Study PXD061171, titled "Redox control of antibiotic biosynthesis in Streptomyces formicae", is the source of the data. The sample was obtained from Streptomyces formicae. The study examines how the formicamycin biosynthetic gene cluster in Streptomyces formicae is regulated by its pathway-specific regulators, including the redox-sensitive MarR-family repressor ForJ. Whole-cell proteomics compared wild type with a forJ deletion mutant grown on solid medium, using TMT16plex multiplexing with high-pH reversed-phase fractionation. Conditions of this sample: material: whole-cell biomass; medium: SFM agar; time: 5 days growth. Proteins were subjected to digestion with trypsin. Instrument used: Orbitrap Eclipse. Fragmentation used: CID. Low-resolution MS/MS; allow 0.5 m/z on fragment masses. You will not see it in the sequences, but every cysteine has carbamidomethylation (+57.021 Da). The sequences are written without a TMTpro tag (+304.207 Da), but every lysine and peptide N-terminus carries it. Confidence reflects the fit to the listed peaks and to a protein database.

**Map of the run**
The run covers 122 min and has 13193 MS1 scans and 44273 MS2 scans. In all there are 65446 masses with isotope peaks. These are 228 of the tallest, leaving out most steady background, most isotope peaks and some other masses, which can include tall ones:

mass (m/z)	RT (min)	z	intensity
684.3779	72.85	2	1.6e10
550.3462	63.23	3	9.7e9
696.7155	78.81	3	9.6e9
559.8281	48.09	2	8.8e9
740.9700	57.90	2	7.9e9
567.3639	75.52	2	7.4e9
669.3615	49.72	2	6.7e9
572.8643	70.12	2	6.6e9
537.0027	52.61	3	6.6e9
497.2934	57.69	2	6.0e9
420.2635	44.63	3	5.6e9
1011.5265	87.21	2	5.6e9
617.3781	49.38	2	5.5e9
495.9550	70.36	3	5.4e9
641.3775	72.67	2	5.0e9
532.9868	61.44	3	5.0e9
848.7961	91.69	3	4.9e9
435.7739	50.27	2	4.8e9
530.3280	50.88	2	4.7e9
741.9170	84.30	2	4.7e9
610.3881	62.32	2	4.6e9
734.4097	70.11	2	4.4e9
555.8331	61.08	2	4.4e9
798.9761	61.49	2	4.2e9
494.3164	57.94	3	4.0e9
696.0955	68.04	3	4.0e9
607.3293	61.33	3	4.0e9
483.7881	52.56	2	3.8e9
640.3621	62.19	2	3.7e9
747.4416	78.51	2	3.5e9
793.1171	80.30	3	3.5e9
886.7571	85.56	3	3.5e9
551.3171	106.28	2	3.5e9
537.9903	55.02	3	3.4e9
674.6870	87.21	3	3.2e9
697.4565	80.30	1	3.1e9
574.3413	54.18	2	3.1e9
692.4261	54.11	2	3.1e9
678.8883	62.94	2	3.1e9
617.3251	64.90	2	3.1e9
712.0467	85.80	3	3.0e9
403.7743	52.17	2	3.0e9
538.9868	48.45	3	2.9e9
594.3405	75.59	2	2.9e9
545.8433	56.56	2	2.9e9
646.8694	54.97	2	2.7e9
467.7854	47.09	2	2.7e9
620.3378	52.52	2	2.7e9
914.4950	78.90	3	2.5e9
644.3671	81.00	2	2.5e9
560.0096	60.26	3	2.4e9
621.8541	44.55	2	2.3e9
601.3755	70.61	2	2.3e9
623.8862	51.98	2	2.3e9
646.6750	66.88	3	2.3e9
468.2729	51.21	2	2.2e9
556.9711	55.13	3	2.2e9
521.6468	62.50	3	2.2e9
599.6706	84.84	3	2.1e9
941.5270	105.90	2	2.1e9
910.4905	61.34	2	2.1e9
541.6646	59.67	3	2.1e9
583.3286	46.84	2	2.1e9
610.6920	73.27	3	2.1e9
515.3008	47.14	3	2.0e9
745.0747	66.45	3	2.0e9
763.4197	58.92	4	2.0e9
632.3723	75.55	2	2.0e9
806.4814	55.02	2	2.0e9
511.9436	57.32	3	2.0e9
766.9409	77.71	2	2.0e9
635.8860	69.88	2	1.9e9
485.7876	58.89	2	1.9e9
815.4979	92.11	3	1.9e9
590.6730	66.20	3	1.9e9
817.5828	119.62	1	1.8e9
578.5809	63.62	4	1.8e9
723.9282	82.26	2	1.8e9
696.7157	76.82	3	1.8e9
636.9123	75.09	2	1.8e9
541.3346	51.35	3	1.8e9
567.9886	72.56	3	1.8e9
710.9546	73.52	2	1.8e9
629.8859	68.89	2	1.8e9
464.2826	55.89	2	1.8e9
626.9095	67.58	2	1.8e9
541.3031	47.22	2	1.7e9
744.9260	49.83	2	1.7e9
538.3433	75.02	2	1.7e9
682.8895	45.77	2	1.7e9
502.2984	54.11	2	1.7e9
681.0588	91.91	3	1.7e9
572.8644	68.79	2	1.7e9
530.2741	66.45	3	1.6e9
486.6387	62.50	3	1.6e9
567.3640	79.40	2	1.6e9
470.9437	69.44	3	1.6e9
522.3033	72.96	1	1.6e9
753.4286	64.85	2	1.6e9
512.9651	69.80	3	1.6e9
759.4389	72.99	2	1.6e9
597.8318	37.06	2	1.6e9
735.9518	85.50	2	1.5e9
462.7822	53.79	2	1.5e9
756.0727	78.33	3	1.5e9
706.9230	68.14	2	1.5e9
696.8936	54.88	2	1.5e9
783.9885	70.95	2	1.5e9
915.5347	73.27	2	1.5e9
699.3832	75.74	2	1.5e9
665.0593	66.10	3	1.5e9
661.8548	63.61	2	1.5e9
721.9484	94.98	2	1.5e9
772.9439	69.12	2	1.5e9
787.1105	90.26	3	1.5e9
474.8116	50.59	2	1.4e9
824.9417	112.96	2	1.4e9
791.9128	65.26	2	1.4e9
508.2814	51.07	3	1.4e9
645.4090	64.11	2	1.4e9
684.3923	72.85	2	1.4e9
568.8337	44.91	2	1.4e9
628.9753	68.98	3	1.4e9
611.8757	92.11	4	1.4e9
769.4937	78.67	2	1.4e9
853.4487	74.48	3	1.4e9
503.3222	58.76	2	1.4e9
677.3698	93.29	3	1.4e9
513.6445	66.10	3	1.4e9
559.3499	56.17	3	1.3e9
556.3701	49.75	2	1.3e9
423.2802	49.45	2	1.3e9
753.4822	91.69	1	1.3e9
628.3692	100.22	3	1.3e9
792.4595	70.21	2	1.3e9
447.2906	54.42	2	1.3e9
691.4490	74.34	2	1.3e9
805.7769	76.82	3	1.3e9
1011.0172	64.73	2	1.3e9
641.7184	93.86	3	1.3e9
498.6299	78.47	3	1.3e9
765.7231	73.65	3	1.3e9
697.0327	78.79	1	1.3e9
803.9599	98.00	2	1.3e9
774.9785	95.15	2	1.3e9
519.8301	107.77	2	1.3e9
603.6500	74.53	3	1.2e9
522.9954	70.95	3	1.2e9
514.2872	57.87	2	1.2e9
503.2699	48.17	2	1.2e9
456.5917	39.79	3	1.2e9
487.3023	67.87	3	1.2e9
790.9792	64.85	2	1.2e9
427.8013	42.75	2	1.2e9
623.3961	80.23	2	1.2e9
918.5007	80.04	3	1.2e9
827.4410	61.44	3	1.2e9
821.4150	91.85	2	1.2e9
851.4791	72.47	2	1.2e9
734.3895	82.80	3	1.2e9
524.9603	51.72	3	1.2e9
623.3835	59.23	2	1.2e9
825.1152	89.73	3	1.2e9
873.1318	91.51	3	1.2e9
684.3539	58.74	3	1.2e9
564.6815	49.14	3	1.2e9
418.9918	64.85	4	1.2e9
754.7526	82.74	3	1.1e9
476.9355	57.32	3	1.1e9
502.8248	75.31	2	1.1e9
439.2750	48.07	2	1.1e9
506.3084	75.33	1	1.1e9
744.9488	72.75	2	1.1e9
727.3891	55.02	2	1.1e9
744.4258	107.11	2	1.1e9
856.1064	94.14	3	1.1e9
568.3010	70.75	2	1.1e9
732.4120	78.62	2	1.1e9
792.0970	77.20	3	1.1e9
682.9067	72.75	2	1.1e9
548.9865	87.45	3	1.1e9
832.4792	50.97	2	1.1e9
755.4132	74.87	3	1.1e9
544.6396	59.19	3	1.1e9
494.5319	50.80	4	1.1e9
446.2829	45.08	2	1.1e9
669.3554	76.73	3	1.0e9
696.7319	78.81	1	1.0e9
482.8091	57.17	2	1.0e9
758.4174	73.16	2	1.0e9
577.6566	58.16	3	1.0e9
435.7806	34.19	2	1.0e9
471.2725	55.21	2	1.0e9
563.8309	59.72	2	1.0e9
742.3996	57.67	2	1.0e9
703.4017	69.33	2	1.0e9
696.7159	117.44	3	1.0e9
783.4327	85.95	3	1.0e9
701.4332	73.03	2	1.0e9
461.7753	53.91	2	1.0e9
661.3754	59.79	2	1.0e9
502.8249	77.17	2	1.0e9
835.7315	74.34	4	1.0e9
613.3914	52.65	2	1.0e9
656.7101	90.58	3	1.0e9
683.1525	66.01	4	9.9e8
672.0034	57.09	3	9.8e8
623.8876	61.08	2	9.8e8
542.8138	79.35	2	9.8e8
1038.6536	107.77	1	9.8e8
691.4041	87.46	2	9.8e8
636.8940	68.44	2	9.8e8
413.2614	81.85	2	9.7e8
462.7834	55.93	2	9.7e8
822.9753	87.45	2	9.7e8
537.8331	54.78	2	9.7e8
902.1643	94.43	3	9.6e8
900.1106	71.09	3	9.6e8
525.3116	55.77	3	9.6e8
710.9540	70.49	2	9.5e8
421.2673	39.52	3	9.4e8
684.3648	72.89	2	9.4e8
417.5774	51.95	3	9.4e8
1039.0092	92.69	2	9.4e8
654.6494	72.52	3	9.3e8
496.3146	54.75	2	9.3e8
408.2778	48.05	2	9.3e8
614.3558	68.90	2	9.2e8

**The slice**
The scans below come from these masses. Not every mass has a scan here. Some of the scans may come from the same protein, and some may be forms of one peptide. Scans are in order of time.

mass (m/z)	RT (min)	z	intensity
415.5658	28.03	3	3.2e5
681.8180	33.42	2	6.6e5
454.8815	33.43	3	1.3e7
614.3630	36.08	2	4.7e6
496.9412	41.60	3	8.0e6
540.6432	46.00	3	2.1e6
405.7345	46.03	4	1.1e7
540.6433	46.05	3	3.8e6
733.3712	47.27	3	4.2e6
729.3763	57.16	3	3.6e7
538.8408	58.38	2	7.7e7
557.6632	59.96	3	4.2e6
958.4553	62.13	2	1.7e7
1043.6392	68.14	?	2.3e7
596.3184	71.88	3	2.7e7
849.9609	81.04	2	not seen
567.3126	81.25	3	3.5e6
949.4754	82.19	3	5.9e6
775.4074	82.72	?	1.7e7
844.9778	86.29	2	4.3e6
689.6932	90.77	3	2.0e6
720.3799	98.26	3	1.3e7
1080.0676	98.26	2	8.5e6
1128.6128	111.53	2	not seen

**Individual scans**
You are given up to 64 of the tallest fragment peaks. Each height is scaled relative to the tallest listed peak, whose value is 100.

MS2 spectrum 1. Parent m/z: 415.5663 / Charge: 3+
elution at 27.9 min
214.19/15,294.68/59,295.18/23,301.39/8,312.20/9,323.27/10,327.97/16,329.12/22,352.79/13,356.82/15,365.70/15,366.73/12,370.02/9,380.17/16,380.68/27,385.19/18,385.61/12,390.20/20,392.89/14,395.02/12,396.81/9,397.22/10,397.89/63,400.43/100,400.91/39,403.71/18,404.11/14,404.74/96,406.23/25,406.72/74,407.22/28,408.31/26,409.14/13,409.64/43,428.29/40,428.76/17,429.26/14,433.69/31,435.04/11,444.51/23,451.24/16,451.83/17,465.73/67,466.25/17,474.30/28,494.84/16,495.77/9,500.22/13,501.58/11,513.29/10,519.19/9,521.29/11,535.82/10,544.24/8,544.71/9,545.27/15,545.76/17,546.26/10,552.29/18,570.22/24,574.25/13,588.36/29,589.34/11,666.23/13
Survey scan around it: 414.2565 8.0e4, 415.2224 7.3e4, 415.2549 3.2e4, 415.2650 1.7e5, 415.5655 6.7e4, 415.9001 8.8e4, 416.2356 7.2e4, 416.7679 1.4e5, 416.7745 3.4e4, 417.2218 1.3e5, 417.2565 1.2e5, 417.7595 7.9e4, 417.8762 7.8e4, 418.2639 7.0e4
Fragment assignments: nothing assigned
Best candidate: unidentified

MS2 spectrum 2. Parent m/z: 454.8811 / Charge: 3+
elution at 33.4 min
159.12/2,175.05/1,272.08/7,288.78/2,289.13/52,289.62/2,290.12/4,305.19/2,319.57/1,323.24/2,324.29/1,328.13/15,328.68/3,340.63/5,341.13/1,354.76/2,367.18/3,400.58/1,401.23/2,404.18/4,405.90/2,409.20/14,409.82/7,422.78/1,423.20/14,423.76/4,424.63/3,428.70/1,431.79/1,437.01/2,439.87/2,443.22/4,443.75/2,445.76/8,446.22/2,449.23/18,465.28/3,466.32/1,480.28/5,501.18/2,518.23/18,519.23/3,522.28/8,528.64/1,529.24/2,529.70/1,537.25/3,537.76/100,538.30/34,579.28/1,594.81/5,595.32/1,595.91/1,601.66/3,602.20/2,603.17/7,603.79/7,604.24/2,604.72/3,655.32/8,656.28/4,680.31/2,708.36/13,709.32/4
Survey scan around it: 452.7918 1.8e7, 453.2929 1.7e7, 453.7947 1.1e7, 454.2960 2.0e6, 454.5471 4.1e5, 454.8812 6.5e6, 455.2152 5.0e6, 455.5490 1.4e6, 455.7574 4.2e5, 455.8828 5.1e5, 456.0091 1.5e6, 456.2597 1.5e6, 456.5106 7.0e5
Fragment assignments:
- y2, 289.13
- y5^2, 328.13
- y3, 404.18
- b4^2, 423.20
- prec-H2O^3, 449.23
- b1, 465.28
- b5^2, 480.28
- y4, 518.23
- y4+i, 519.23
- b2, 522.28
- b6^2, 537.76
- b7^2, 594.81
- y5, 655.32
- y5+i, 656.28
- b3, 708.36
- b3+i, 709.32
Best candidate: CGWHNDNR
Confidence in the match: confident

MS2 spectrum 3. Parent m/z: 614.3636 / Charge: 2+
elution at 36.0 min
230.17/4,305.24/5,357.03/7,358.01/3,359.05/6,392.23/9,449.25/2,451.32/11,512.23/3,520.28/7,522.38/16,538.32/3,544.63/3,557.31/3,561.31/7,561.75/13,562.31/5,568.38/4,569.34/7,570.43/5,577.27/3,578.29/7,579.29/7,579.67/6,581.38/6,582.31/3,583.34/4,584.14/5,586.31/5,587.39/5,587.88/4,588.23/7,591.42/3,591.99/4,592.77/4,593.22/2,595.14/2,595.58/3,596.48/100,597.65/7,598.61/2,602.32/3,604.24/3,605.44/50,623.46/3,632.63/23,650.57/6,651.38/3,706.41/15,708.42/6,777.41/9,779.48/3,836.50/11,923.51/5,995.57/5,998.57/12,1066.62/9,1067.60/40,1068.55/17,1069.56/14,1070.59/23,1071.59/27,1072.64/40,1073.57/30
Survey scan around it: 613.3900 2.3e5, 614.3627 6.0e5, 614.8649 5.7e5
Fragment assignments:
- b1, 392.23
- b2, 449.25
- y1, 451.32
- b3, 520.28
- y2, 522.38
- b4, 577.27
- prec-H2O^2, 605.44
- y3, 651.38
- b5, 706.41
- y4, 708.42
- b6, 777.41
- y5, 779.48
- y6, 836.50
Best candidate: SGAGEAK
Confidence in the match: confident

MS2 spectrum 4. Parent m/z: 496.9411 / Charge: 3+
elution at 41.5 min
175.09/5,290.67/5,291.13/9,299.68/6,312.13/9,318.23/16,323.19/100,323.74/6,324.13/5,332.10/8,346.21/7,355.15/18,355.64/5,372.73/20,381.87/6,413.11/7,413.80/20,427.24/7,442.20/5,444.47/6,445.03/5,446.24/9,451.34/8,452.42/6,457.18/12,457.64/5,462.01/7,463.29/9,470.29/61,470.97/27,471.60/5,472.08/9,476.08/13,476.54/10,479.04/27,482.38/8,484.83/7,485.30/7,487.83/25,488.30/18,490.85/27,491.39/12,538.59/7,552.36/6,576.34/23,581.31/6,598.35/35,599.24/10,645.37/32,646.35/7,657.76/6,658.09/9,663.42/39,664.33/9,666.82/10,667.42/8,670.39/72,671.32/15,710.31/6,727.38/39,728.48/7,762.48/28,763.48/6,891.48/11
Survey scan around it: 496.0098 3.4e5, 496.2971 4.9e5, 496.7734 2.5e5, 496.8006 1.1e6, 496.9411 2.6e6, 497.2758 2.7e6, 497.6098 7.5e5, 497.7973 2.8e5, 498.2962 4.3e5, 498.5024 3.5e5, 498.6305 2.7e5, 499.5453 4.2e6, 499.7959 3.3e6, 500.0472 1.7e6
Fragment assignments:
- y1, 175.09
- y5-H2O^2, 290.67
- y5^2, 299.68
- y2, 312.13
- y6-H2O^2, 355.15
- b5-H2O^2, 372.73
- b5^2, 381.87
- y7^2, 413.80
- b6^2, 446.24
- y8^2, 457.18
- b2, 463.29
- y4, 470.29
- b3, 576.34
- y5, 598.35
- y5+i, 599.24
- b4-H2O, 645.37
- b4-H2O+i, 646.35
- b10^2, 658.09
- b4, 663.42
- b4+i, 664.33
- y6-NH3, 710.31
- y6, 727.38
- y6+i, 728.48
- b5, 762.48
- b5+i, 763.48
- b6, 891.48
Best candidate: GTLSVEQGTHR
Confidence in the match: confident

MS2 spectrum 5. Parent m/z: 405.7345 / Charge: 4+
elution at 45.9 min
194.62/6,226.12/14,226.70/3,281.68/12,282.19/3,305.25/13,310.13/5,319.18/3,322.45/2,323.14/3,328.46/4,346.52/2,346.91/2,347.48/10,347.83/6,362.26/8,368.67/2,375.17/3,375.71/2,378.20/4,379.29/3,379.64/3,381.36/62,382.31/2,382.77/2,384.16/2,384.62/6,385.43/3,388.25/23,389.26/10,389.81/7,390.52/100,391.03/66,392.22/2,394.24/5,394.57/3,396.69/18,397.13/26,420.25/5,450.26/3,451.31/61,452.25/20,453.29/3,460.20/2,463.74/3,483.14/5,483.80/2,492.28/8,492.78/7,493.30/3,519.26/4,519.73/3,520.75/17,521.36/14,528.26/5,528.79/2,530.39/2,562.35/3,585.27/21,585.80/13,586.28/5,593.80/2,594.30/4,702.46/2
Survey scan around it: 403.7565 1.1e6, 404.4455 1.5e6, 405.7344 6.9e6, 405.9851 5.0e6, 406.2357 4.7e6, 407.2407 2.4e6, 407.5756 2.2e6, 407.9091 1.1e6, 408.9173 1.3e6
Fragment assignments:
- y1^2, 226.12
- y4^2 or b7^3, 347.48
- y8^3 or b8^3, 390.52
- y1, 451.31
- b6^2, 492.28
- b7^2, 520.75
- b8^2, 585.80
- b3, 702.46
Best candidate: FLHHSGGEK
Confidence in the match: confident

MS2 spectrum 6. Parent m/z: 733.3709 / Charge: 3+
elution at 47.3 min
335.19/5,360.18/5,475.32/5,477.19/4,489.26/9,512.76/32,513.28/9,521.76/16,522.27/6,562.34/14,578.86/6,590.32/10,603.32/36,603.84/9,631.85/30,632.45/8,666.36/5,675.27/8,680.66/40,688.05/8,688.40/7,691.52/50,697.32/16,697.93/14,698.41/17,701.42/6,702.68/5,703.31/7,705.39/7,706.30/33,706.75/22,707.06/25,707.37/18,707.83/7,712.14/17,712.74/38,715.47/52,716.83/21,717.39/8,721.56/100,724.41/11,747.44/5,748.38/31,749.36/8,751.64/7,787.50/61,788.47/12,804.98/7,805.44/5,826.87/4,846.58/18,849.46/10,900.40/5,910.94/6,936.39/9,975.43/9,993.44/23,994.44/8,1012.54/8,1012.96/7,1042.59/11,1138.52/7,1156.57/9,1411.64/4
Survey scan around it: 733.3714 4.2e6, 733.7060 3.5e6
Fragment assignments:
- y3, 360.18
- b2, 475.32
- y4, 489.26
- b8^2, 521.76
- b3, 562.34
- y11^2, 578.86
- y5, 590.32
- b9^2, 603.32
- b10^2, 631.85
- b11-H2O^2, 666.36
- b11^2, 675.27
- y6, 691.52
- y14-H2O^2, 697.32
- y14^2, 706.30
- b12-H2O^2, 716.83
- y7, 748.38
- y7+i, 749.36
- b5, 787.50
- b5+i, 788.47
- b14^2, 804.98
- b15-H2O^2, 846.58
- y8, 849.46
- b16-H2O^2, 910.94
- y9, 936.39
- y10-H2O, 975.43
- y10, 993.44
- y10+i, 994.44
- b18^2, 1012.54
- b8, 1042.59
- y11-H2O, 1138.52
- y11, 1156.57
- y14, 1411.64
Best candidate: VASPQPSAYGSTGTTENAR
Confidence in the match: confident

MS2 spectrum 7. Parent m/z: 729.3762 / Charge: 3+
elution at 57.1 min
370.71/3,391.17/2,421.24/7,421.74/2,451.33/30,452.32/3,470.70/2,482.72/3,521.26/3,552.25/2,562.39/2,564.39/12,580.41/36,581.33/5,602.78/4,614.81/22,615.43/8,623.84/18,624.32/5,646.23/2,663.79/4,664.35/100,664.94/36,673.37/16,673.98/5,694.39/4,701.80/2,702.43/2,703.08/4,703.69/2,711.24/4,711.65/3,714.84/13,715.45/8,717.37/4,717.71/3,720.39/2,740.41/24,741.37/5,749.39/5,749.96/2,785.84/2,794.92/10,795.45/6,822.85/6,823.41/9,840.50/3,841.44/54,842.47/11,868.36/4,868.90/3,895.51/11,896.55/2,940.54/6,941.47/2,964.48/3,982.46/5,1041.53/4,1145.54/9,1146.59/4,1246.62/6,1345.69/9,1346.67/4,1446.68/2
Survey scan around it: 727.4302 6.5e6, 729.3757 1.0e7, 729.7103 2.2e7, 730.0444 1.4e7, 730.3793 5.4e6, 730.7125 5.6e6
Fragment assignments:
- y3^2, 370.71
- y4^2, 421.24
- y1, 451.33
- y1+i, 452.32
- b7-H2O^2, 482.72
- y6^2, 521.26
- b8-H2O^2, 564.39
- y2, 580.41
- y2+i, 581.33
- y7^2, 602.78
- b9-H2O^2, 614.81
- b9^2, 623.84
- b10-H2O^2, 664.35
- b10^2, 673.37
- b11-H2O^2, 714.84
- y3, 740.41
- y3+i, 741.37
- b12-H2O^2, 794.92
- y4-H2O, 823.41
- y12^2, 840.50
- y4, 841.44
- y4+i, 842.47
- b13^2, 868.36
- b6, 895.51
- b6+i, 896.55
- y5, 940.54
- y5+i, 941.47
- b7-H2O, 964.48
- b7, 982.46
- y6, 1041.53
- b8, 1145.54
- b8+i, 1146.59
- b9, 1246.62
- b10, 1345.69
- b10+i, 1346.67
- b11, 1446.68
Best candidate: TTSDSVSYTVTCEK
Confidence in the match: confident

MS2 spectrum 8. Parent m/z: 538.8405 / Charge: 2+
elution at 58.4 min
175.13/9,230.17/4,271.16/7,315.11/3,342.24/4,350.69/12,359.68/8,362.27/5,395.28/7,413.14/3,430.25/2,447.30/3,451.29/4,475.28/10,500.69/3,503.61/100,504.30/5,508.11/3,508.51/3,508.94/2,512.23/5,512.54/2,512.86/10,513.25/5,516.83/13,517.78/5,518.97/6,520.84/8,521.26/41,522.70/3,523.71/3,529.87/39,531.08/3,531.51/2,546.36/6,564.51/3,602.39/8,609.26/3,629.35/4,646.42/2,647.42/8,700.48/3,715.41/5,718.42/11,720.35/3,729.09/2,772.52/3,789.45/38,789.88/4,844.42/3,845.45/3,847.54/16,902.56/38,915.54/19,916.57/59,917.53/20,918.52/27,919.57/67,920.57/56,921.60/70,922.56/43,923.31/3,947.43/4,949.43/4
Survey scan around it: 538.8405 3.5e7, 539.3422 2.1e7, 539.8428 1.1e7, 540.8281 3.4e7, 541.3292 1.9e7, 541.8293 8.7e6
Fragment assignments:
- y1, 175.13
- y2-NH3, 271.16
- y3-NH3, 342.24
- b1, 362.27
- y4, 430.25
- a2, 447.30
- b2, 475.28
- y5-H2O, 513.25
- prec-H2O^2, 529.87
- b3, 546.36
- y6, 602.39
- b4-H2O, 629.35
- b4, 647.42
- b5-H2O, 700.48
- y7, 715.41
- b5, 718.42
- b6, 789.45
- b7, 902.56
Best candidate: GLATAALR
Confidence in the match: confident

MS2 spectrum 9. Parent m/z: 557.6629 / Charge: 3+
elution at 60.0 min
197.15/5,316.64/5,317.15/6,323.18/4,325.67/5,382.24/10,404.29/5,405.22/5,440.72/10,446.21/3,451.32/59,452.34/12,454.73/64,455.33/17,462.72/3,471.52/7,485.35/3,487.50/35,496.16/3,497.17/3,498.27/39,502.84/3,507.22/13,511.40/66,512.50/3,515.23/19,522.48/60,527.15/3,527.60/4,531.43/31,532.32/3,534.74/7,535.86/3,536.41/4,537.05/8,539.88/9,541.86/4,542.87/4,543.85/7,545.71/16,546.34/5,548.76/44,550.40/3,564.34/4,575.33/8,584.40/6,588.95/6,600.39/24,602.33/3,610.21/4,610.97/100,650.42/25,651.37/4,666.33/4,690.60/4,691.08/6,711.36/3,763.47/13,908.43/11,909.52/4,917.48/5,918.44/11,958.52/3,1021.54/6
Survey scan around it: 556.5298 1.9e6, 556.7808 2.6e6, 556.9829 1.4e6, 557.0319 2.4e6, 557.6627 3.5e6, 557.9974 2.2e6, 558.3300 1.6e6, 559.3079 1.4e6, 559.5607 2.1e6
Fragment assignments:
- y3^2, 325.67
- y4^2, 382.24
- b5^2, 405.22
- y1, 451.32
- y1+i, 452.34
- b6^2, 454.73
- b7^2, 511.40
- y2, 522.48
- b8^2, 575.33
- b9^2, 610.97
- y3, 650.42
- y3+i, 651.37
- y4, 763.47
- b6, 908.43
- b6+i, 909.52
- b7, 1021.54
Best candidate: ATAM(ox)NVLQAK
Confidence in the match: confident

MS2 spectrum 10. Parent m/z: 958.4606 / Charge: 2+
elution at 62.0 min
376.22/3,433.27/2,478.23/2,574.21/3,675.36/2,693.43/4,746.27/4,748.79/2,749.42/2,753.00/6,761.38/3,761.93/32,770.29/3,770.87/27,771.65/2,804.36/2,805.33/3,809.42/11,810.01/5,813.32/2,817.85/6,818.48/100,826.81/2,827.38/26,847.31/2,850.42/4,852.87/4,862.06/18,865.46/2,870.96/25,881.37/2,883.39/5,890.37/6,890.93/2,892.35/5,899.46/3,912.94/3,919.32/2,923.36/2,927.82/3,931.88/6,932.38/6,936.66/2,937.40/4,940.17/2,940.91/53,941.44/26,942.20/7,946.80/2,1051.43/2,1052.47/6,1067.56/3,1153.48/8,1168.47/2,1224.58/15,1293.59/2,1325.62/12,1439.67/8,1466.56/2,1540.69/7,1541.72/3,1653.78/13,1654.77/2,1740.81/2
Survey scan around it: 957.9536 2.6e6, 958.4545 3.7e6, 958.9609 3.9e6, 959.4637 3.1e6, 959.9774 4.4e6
Fragment assignments: nothing assigned
Best candidate: no peptide assigned

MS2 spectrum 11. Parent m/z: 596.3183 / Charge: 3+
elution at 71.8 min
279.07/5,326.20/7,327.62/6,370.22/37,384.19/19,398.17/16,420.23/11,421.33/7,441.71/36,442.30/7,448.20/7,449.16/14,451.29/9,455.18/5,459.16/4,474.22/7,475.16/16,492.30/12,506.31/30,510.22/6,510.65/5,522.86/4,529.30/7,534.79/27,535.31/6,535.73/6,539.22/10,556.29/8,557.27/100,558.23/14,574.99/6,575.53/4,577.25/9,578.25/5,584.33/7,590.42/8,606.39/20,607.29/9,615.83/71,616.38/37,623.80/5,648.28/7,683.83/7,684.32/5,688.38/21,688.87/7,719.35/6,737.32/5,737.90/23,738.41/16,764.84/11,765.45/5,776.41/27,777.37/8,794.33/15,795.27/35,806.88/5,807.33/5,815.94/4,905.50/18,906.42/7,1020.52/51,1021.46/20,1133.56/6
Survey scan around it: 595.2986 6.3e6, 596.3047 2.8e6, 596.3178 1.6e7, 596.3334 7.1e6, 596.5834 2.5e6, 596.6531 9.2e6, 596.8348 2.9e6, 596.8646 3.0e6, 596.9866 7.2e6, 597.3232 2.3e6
Fragment assignments:
- b4^2, 384.19
- b1, 420.23
- b5^2, 441.71
- y4, 492.30
- b6^2, 506.31
- a2, 529.30
- b7^2, 534.79
- b2-H2O, 539.22
- b2, 557.27
- b2+i, 558.23
- prec-H2O^3, 590.42
- y5, 606.39
- y5+i, 607.29
- y11^2, 615.83
- b9^2, 648.28
- b10^2, 683.83
- y6, 719.35
- y7, 776.41
- y7+i, 777.37
- b12^2, 806.88
- y8, 905.50
- y8+i, 906.42
- y9, 1020.52
- y9+i, 1021.46
- y10, 1133.56
Best candidate: DHPLDEGLNAFVR
Confidence in the match: confident

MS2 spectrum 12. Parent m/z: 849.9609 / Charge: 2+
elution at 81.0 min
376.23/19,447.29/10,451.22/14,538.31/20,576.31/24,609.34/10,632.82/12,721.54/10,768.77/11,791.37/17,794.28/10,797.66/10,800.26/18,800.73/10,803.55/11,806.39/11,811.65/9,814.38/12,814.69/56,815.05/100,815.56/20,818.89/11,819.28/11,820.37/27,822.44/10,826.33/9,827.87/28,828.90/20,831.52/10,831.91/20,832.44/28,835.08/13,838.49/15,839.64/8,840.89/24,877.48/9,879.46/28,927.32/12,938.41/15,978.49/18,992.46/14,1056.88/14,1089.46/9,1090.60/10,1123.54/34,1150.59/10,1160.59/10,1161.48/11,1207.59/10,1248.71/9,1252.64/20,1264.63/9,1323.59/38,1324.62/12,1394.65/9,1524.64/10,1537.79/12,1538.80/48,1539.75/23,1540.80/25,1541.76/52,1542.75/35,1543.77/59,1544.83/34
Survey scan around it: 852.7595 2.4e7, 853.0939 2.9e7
Fragment assignments:
- b1, 376.23
- b2, 447.29
- b3, 576.31
- b5, 820.37
- y7, 822.44
- prec-H2O^2, 840.89
- b6, 877.48
- y8, 879.46
- b7, 978.49
- y9, 992.46
- y10, 1123.54
- b9, 1207.59
- y11, 1252.64
- b10, 1264.63
- y12, 1323.59
- y12+i, 1324.62
- b11-NH3, 1394.65
- b12, 1524.64
Best candidate: AAEMLGTTQGFLR
Confidence in the match: confident

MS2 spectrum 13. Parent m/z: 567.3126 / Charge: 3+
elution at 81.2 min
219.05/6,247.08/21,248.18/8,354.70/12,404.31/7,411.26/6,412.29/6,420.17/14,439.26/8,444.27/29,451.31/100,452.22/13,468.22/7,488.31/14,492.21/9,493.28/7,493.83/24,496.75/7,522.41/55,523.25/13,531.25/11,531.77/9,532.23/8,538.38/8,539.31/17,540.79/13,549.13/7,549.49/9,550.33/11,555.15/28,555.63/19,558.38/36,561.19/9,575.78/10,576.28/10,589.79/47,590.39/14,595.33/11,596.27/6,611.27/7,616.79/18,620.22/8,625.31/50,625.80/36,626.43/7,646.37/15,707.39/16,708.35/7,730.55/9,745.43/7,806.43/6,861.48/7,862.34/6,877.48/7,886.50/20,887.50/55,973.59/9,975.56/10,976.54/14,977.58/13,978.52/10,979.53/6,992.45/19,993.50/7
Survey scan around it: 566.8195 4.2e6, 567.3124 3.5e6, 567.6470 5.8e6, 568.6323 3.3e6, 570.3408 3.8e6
Fragment assignments:
- b6^2, 439.26
- y4, 492.21
- y9^2, 496.75
- b8-H2O^2, 531.25
- b8^2, 540.79
- b3-H2O, 558.38
- prec-H2O^3, 561.19
- b3, 576.28
- b9-H2O^2, 595.33
- y5, 620.22
- b4, 707.39
- b4+i, 708.35
- y8-H2O, 861.48
- b6, 877.48
- y9, 992.45
- y9+i, 993.50
Best candidate: AAEMLGTTQGFLR isolated at M+1
Confidence in the match: possible

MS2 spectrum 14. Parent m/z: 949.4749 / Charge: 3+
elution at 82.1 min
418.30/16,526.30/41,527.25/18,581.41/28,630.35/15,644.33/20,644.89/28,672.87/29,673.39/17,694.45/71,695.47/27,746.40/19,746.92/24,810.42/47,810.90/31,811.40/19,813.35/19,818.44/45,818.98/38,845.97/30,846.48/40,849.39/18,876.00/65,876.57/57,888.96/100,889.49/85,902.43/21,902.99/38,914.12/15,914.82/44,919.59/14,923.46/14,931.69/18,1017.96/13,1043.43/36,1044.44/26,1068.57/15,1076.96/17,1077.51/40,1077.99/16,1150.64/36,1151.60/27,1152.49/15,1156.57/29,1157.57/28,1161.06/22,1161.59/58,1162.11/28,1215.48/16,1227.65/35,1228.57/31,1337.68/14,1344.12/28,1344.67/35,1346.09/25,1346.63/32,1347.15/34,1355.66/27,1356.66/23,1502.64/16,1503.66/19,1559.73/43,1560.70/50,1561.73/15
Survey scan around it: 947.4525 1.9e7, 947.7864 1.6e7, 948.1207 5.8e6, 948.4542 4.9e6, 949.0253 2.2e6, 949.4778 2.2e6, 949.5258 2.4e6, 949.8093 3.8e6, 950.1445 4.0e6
Fragment assignments:
- b1, 418.30
- y4, 526.30
- y4+i, 527.25
- b2, 581.41
- b9^2, 644.33
- b10^2, 672.87
- b3, 694.45
- b3+i, 695.47
- b11^2, 746.40
- b12^2, 810.42
- y7, 813.35
- b13^2, 845.97
- y15^2, 849.39
- b14^2, 902.43
- b6, 919.59
- b16^2, 1017.96
- y9, 1043.43
- y9+i, 1044.44
- y20^2, 1076.96
- b8, 1150.64
- b8+i, 1151.60
- y10, 1156.57
- b19^2, 1161.06
- y22^2, 1215.48
- y11, 1227.65
- y11+i, 1228.57
- y12-H2O, 1337.68
- b10, 1344.67
- y12, 1355.66
- y12+i, 1356.66
- y13, 1502.64
- y14, 1559.73
- y14+i, 1560.70
Best candidate: LYIPAGCAHGFQALTETADTSYR
Confidence in the match: confident

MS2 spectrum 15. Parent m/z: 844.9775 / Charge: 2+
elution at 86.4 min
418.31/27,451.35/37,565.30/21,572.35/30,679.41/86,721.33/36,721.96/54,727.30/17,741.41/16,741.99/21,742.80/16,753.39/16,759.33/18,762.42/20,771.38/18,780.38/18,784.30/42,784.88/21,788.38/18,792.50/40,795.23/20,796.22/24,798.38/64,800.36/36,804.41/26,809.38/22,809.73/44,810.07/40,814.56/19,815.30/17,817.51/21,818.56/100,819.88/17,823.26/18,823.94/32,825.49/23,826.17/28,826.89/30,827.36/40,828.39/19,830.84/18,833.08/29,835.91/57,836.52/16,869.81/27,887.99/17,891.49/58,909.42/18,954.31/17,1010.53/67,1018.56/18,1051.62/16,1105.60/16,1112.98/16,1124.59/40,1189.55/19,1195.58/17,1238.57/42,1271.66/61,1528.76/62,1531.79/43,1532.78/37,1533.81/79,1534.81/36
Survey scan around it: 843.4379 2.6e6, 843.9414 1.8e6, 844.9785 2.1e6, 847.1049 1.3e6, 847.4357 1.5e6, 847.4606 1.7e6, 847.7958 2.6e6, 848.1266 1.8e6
Fragment assignments:
- b1, 418.31
- y1, 451.35
- b2, 565.30
- b3, 679.41
- y3, 727.30
- y4, 798.38
- prec-H2O^2, 835.91
- b5, 891.49
- y6, 1010.53
- y7, 1124.59
- b8, 1238.57
- y8, 1271.66
Best candidate: LFNPDAFEK
Confidence in the match: confident

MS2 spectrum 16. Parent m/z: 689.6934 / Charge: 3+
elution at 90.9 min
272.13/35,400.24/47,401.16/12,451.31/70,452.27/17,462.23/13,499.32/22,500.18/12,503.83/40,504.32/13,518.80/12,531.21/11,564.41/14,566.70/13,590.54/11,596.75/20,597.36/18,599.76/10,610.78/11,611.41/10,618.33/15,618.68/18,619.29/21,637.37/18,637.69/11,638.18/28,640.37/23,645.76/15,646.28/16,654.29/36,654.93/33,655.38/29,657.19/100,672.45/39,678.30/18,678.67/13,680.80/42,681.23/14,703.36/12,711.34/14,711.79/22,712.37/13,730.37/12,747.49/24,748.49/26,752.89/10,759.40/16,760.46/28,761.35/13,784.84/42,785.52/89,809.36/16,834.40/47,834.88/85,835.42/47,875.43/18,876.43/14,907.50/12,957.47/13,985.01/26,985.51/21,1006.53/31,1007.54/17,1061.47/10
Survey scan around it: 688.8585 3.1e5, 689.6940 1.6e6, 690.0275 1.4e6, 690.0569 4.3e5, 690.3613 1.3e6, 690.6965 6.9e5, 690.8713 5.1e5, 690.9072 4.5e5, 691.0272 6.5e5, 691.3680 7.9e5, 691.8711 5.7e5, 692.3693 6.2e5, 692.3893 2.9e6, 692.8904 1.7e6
Fragment assignments:
- y2, 272.13
- y3, 400.24
- y3+i, 401.16
- y4, 499.32
- y9^2, 531.21
- b7^2, 596.75
- y5, 646.28
- b8^2, 654.29
- y6, 703.36
- b10^2, 711.34
- y7 or b4-H2O, 760.46
- b11^2, 784.84
- b12^2, 834.88
- y8, 875.43
- b5, 907.50
- b6, 1006.53
- b6+i, 1007.54
- y9, 1061.47
Best candidate: TLVCEVWDGGFVQPR
Confidence in the match: probable

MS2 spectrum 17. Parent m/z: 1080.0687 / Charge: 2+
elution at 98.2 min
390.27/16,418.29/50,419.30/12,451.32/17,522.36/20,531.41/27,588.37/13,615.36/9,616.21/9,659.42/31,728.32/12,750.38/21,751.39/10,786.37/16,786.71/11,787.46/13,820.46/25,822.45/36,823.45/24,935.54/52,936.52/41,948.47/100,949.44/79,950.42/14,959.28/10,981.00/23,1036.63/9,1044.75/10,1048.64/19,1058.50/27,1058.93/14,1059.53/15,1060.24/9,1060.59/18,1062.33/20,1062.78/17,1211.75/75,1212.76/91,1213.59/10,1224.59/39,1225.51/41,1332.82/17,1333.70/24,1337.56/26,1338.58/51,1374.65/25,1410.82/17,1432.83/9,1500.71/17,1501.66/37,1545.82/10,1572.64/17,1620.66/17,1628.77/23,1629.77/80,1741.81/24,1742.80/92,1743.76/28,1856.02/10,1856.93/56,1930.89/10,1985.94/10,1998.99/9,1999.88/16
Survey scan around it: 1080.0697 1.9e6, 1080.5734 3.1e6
Fragment assignments:
- a1, 390.27
- b1, 418.29
- b2, 531.41
- b3, 588.37
- b4, 659.42
- y6, 750.38
- y6+i, 751.39
- y13^2, 786.37
- b5, 822.45
- b5+i, 823.45
- b6, 935.54
- y8, 948.47
- b8, 1211.75
- y10, 1224.59
- y11, 1337.56
- y12, 1500.71
- y14, 1628.77
- y15, 1741.81
- b14, 1856.02
Best candidate: ILGAYLFEPTPYADER
Confidence in the match: confident

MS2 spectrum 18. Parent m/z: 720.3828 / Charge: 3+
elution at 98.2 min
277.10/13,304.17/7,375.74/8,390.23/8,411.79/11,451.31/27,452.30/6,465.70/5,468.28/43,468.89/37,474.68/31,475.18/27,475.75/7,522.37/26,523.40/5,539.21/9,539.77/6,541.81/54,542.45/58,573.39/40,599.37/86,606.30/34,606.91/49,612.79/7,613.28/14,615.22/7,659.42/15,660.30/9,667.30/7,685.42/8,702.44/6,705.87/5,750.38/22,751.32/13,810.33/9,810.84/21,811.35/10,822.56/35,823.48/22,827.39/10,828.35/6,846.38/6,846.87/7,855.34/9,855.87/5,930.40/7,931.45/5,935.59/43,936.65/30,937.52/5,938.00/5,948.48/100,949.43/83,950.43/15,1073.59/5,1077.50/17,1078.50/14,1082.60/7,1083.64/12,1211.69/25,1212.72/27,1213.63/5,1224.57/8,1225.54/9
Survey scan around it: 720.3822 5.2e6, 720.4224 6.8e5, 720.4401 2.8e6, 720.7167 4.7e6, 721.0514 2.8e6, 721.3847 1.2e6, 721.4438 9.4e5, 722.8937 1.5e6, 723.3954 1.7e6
The same neutral mass as scan 17, at another charge and at about the same time. Recurring here: that scan's b4, b5, b6, b8, y6, y8 and y10.
Fragment assignments:
- y2, 304.17
- y6^2, 375.74
- a1, 390.23
- b5^2, 411.79
- y8-H2O^2, 465.70
- b6^2, 468.28
- y8^2, 474.68
- y9^2, 539.21
- b7^2, 541.81
- b8^2, 606.30
- y10^2, 613.28
- b4, 659.42
- y6, 750.38
- y6+i, 751.32
- b5, 822.56
- b5+i, 823.48
- y8-H2O, 930.40
- b6, 935.59
- b6+i, 936.65
- y8, 948.48
- y9, 1077.50
- y9+i, 1078.50
- b7, 1082.60
- b8, 1211.69
- y10, 1224.57
Best candidate: ILGAYLFEPTPYADER
Confidence in the match: probable

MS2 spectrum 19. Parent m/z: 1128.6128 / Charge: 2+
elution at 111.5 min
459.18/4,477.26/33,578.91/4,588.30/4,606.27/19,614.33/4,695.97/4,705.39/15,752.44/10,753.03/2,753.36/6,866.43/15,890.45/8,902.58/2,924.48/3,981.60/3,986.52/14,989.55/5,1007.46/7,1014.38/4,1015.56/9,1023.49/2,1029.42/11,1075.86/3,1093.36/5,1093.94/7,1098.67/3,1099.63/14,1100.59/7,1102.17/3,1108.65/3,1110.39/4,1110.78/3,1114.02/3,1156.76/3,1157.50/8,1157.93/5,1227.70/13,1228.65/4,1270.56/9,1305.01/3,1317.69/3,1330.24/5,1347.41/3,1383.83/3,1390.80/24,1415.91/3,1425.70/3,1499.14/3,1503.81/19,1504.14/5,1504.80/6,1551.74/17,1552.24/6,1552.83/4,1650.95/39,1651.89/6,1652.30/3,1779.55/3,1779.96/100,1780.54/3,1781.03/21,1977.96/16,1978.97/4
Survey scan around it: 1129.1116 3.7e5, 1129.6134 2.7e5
Fragment assignments:
- b2 or y4, 477.26
- y5 or b3, 606.27
- b4, 705.39
- y6, 753.36
- y7, 866.43
- b7, 986.52
- y8, 1029.42
- b8, 1099.63
- b9, 1156.76
- y10, 1157.50
- b10, 1227.70
- b10+i, 1228.65
- y11, 1270.56
- y12, 1383.83
- b11, 1390.80
- b12, 1503.81
- y14, 1551.74
- y15 or b13, 1650.95
- y16 or b14, 1779.96
- b16, 1977.96
- b16+i, 1978.97
Best candidate: ATEVPAILGAYLFEPTPY
Confidence in the match: confident

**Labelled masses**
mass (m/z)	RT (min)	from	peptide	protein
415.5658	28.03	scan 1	unknown	-
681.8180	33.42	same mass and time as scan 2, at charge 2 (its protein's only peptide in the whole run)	CGWHNDNR	Uncharacterized protein (A0A291QE63) (rests on one peptide)
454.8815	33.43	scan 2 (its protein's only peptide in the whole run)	CGWHNDNR	Uncharacterized protein (A0A291QE63) (rests on one peptide)
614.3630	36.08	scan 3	SGAGEAK	dTDP-4-dehydrorhamnose 3,5-epimerase (A0A291Q0Z2)
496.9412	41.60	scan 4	GTLSVEQGTHR	prfB
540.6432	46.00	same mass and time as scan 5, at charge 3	FLHHSGGEK	Acetylornithine aminotransferase (A0A291Q0Q5)
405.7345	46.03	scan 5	FLHHSGGEK	Acetylornithine aminotransferase (A0A291Q0Q5)
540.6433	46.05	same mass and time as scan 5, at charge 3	FLHHSGGEK	Acetylornithine aminotransferase (A0A291Q0Q5)
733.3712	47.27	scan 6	VASPQPSAYGSTGTTENAR	non-specific serine/threonine protein kinase (A0A291Q4G6)
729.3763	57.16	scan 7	TTSDSVSYTVTCEK	non-specific serine/threonine protein kinase (A0A291Q4G6)
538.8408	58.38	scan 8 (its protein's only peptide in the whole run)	GLATAALR	Acetyltransferase (A0A291Q4V0) (rests on one peptide)
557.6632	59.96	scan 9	ATAM(ox)NVLQAK	prfB
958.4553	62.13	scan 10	unknown	-
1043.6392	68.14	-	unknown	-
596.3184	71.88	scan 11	DHPLDEGLNAFVR	Serine phosphatase RsbU, regulator of sigma subunit (A0A291QEI0)
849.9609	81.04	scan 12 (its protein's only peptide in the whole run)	AAEMLGTTQGFLR	HspR, transcriptional repressor of DnaK operon (A0A291QCI3) (rests on one peptide)
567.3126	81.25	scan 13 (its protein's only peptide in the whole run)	AAEMLGTTQGFLR isolated at M+1 (only a guess)	HspR, transcriptional repressor of DnaK operon (A0A291QCI3), if the peptide is right (rests on one peptide)
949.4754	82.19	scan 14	LYIPAGCAHGFQALTETADTSYR	dTDP-4-dehydrorhamnose 3,5-epimerase (A0A291Q0Z2)
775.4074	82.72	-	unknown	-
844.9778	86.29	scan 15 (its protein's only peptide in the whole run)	LFNPDAFEK	Long-chain-fatty-acid--CoA ligase (A0A291QK75) (rests on one peptide)
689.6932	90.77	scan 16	TLVCEVWDGGFVQPR	Serine phosphatase RsbU, regulator of sigma subunit (A0A291QEI0)
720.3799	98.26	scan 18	ILGAYLFEPTPYADER	dTDP-4-dehydrorhamnose 3,5-epimerase (A0A291Q0Z2)
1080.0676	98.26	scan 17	ILGAYLFEPTPYADER	dTDP-4-dehydrorhamnose 3,5-epimerase (A0A291Q0Z2)
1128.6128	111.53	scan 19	ATEVPAILGAYLFEPTPY	dTDP-4-dehydrorhamnose 3,5-epimerase (A0A291Q0Z2)

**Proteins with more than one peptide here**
- Scans 3, 14, 17, 18 and 19: 4 peptides of dTDP-4-dehydrorhamnose 3,5-epimerase (KY5_0148c, A0A291Q0Z2). These scans cover residues 3-24, 66-72 and 111-133 of its 183 residues.
- Scans 4 and 9: 2 peptides of Peptide chain release factor 2 (prfB, A0A291Q8M4). These scans cover residues 173-183 and 268-277 of its 352 residues.
- Scans 6 and 7: 2 peptides of non-specific serine/threonine protein kinase (KY5_1593, A0A291Q4G6). These scans cover residues 308-326 and 528-541 of its 567 residues.
- Scans 11 and 16: 2 peptides of Serine phosphatase RsbU, regulator of sigma subunit (KY5_5192, A0A291QEI0). These scans cover residues 693-705 and 812-826 of its 885 residues.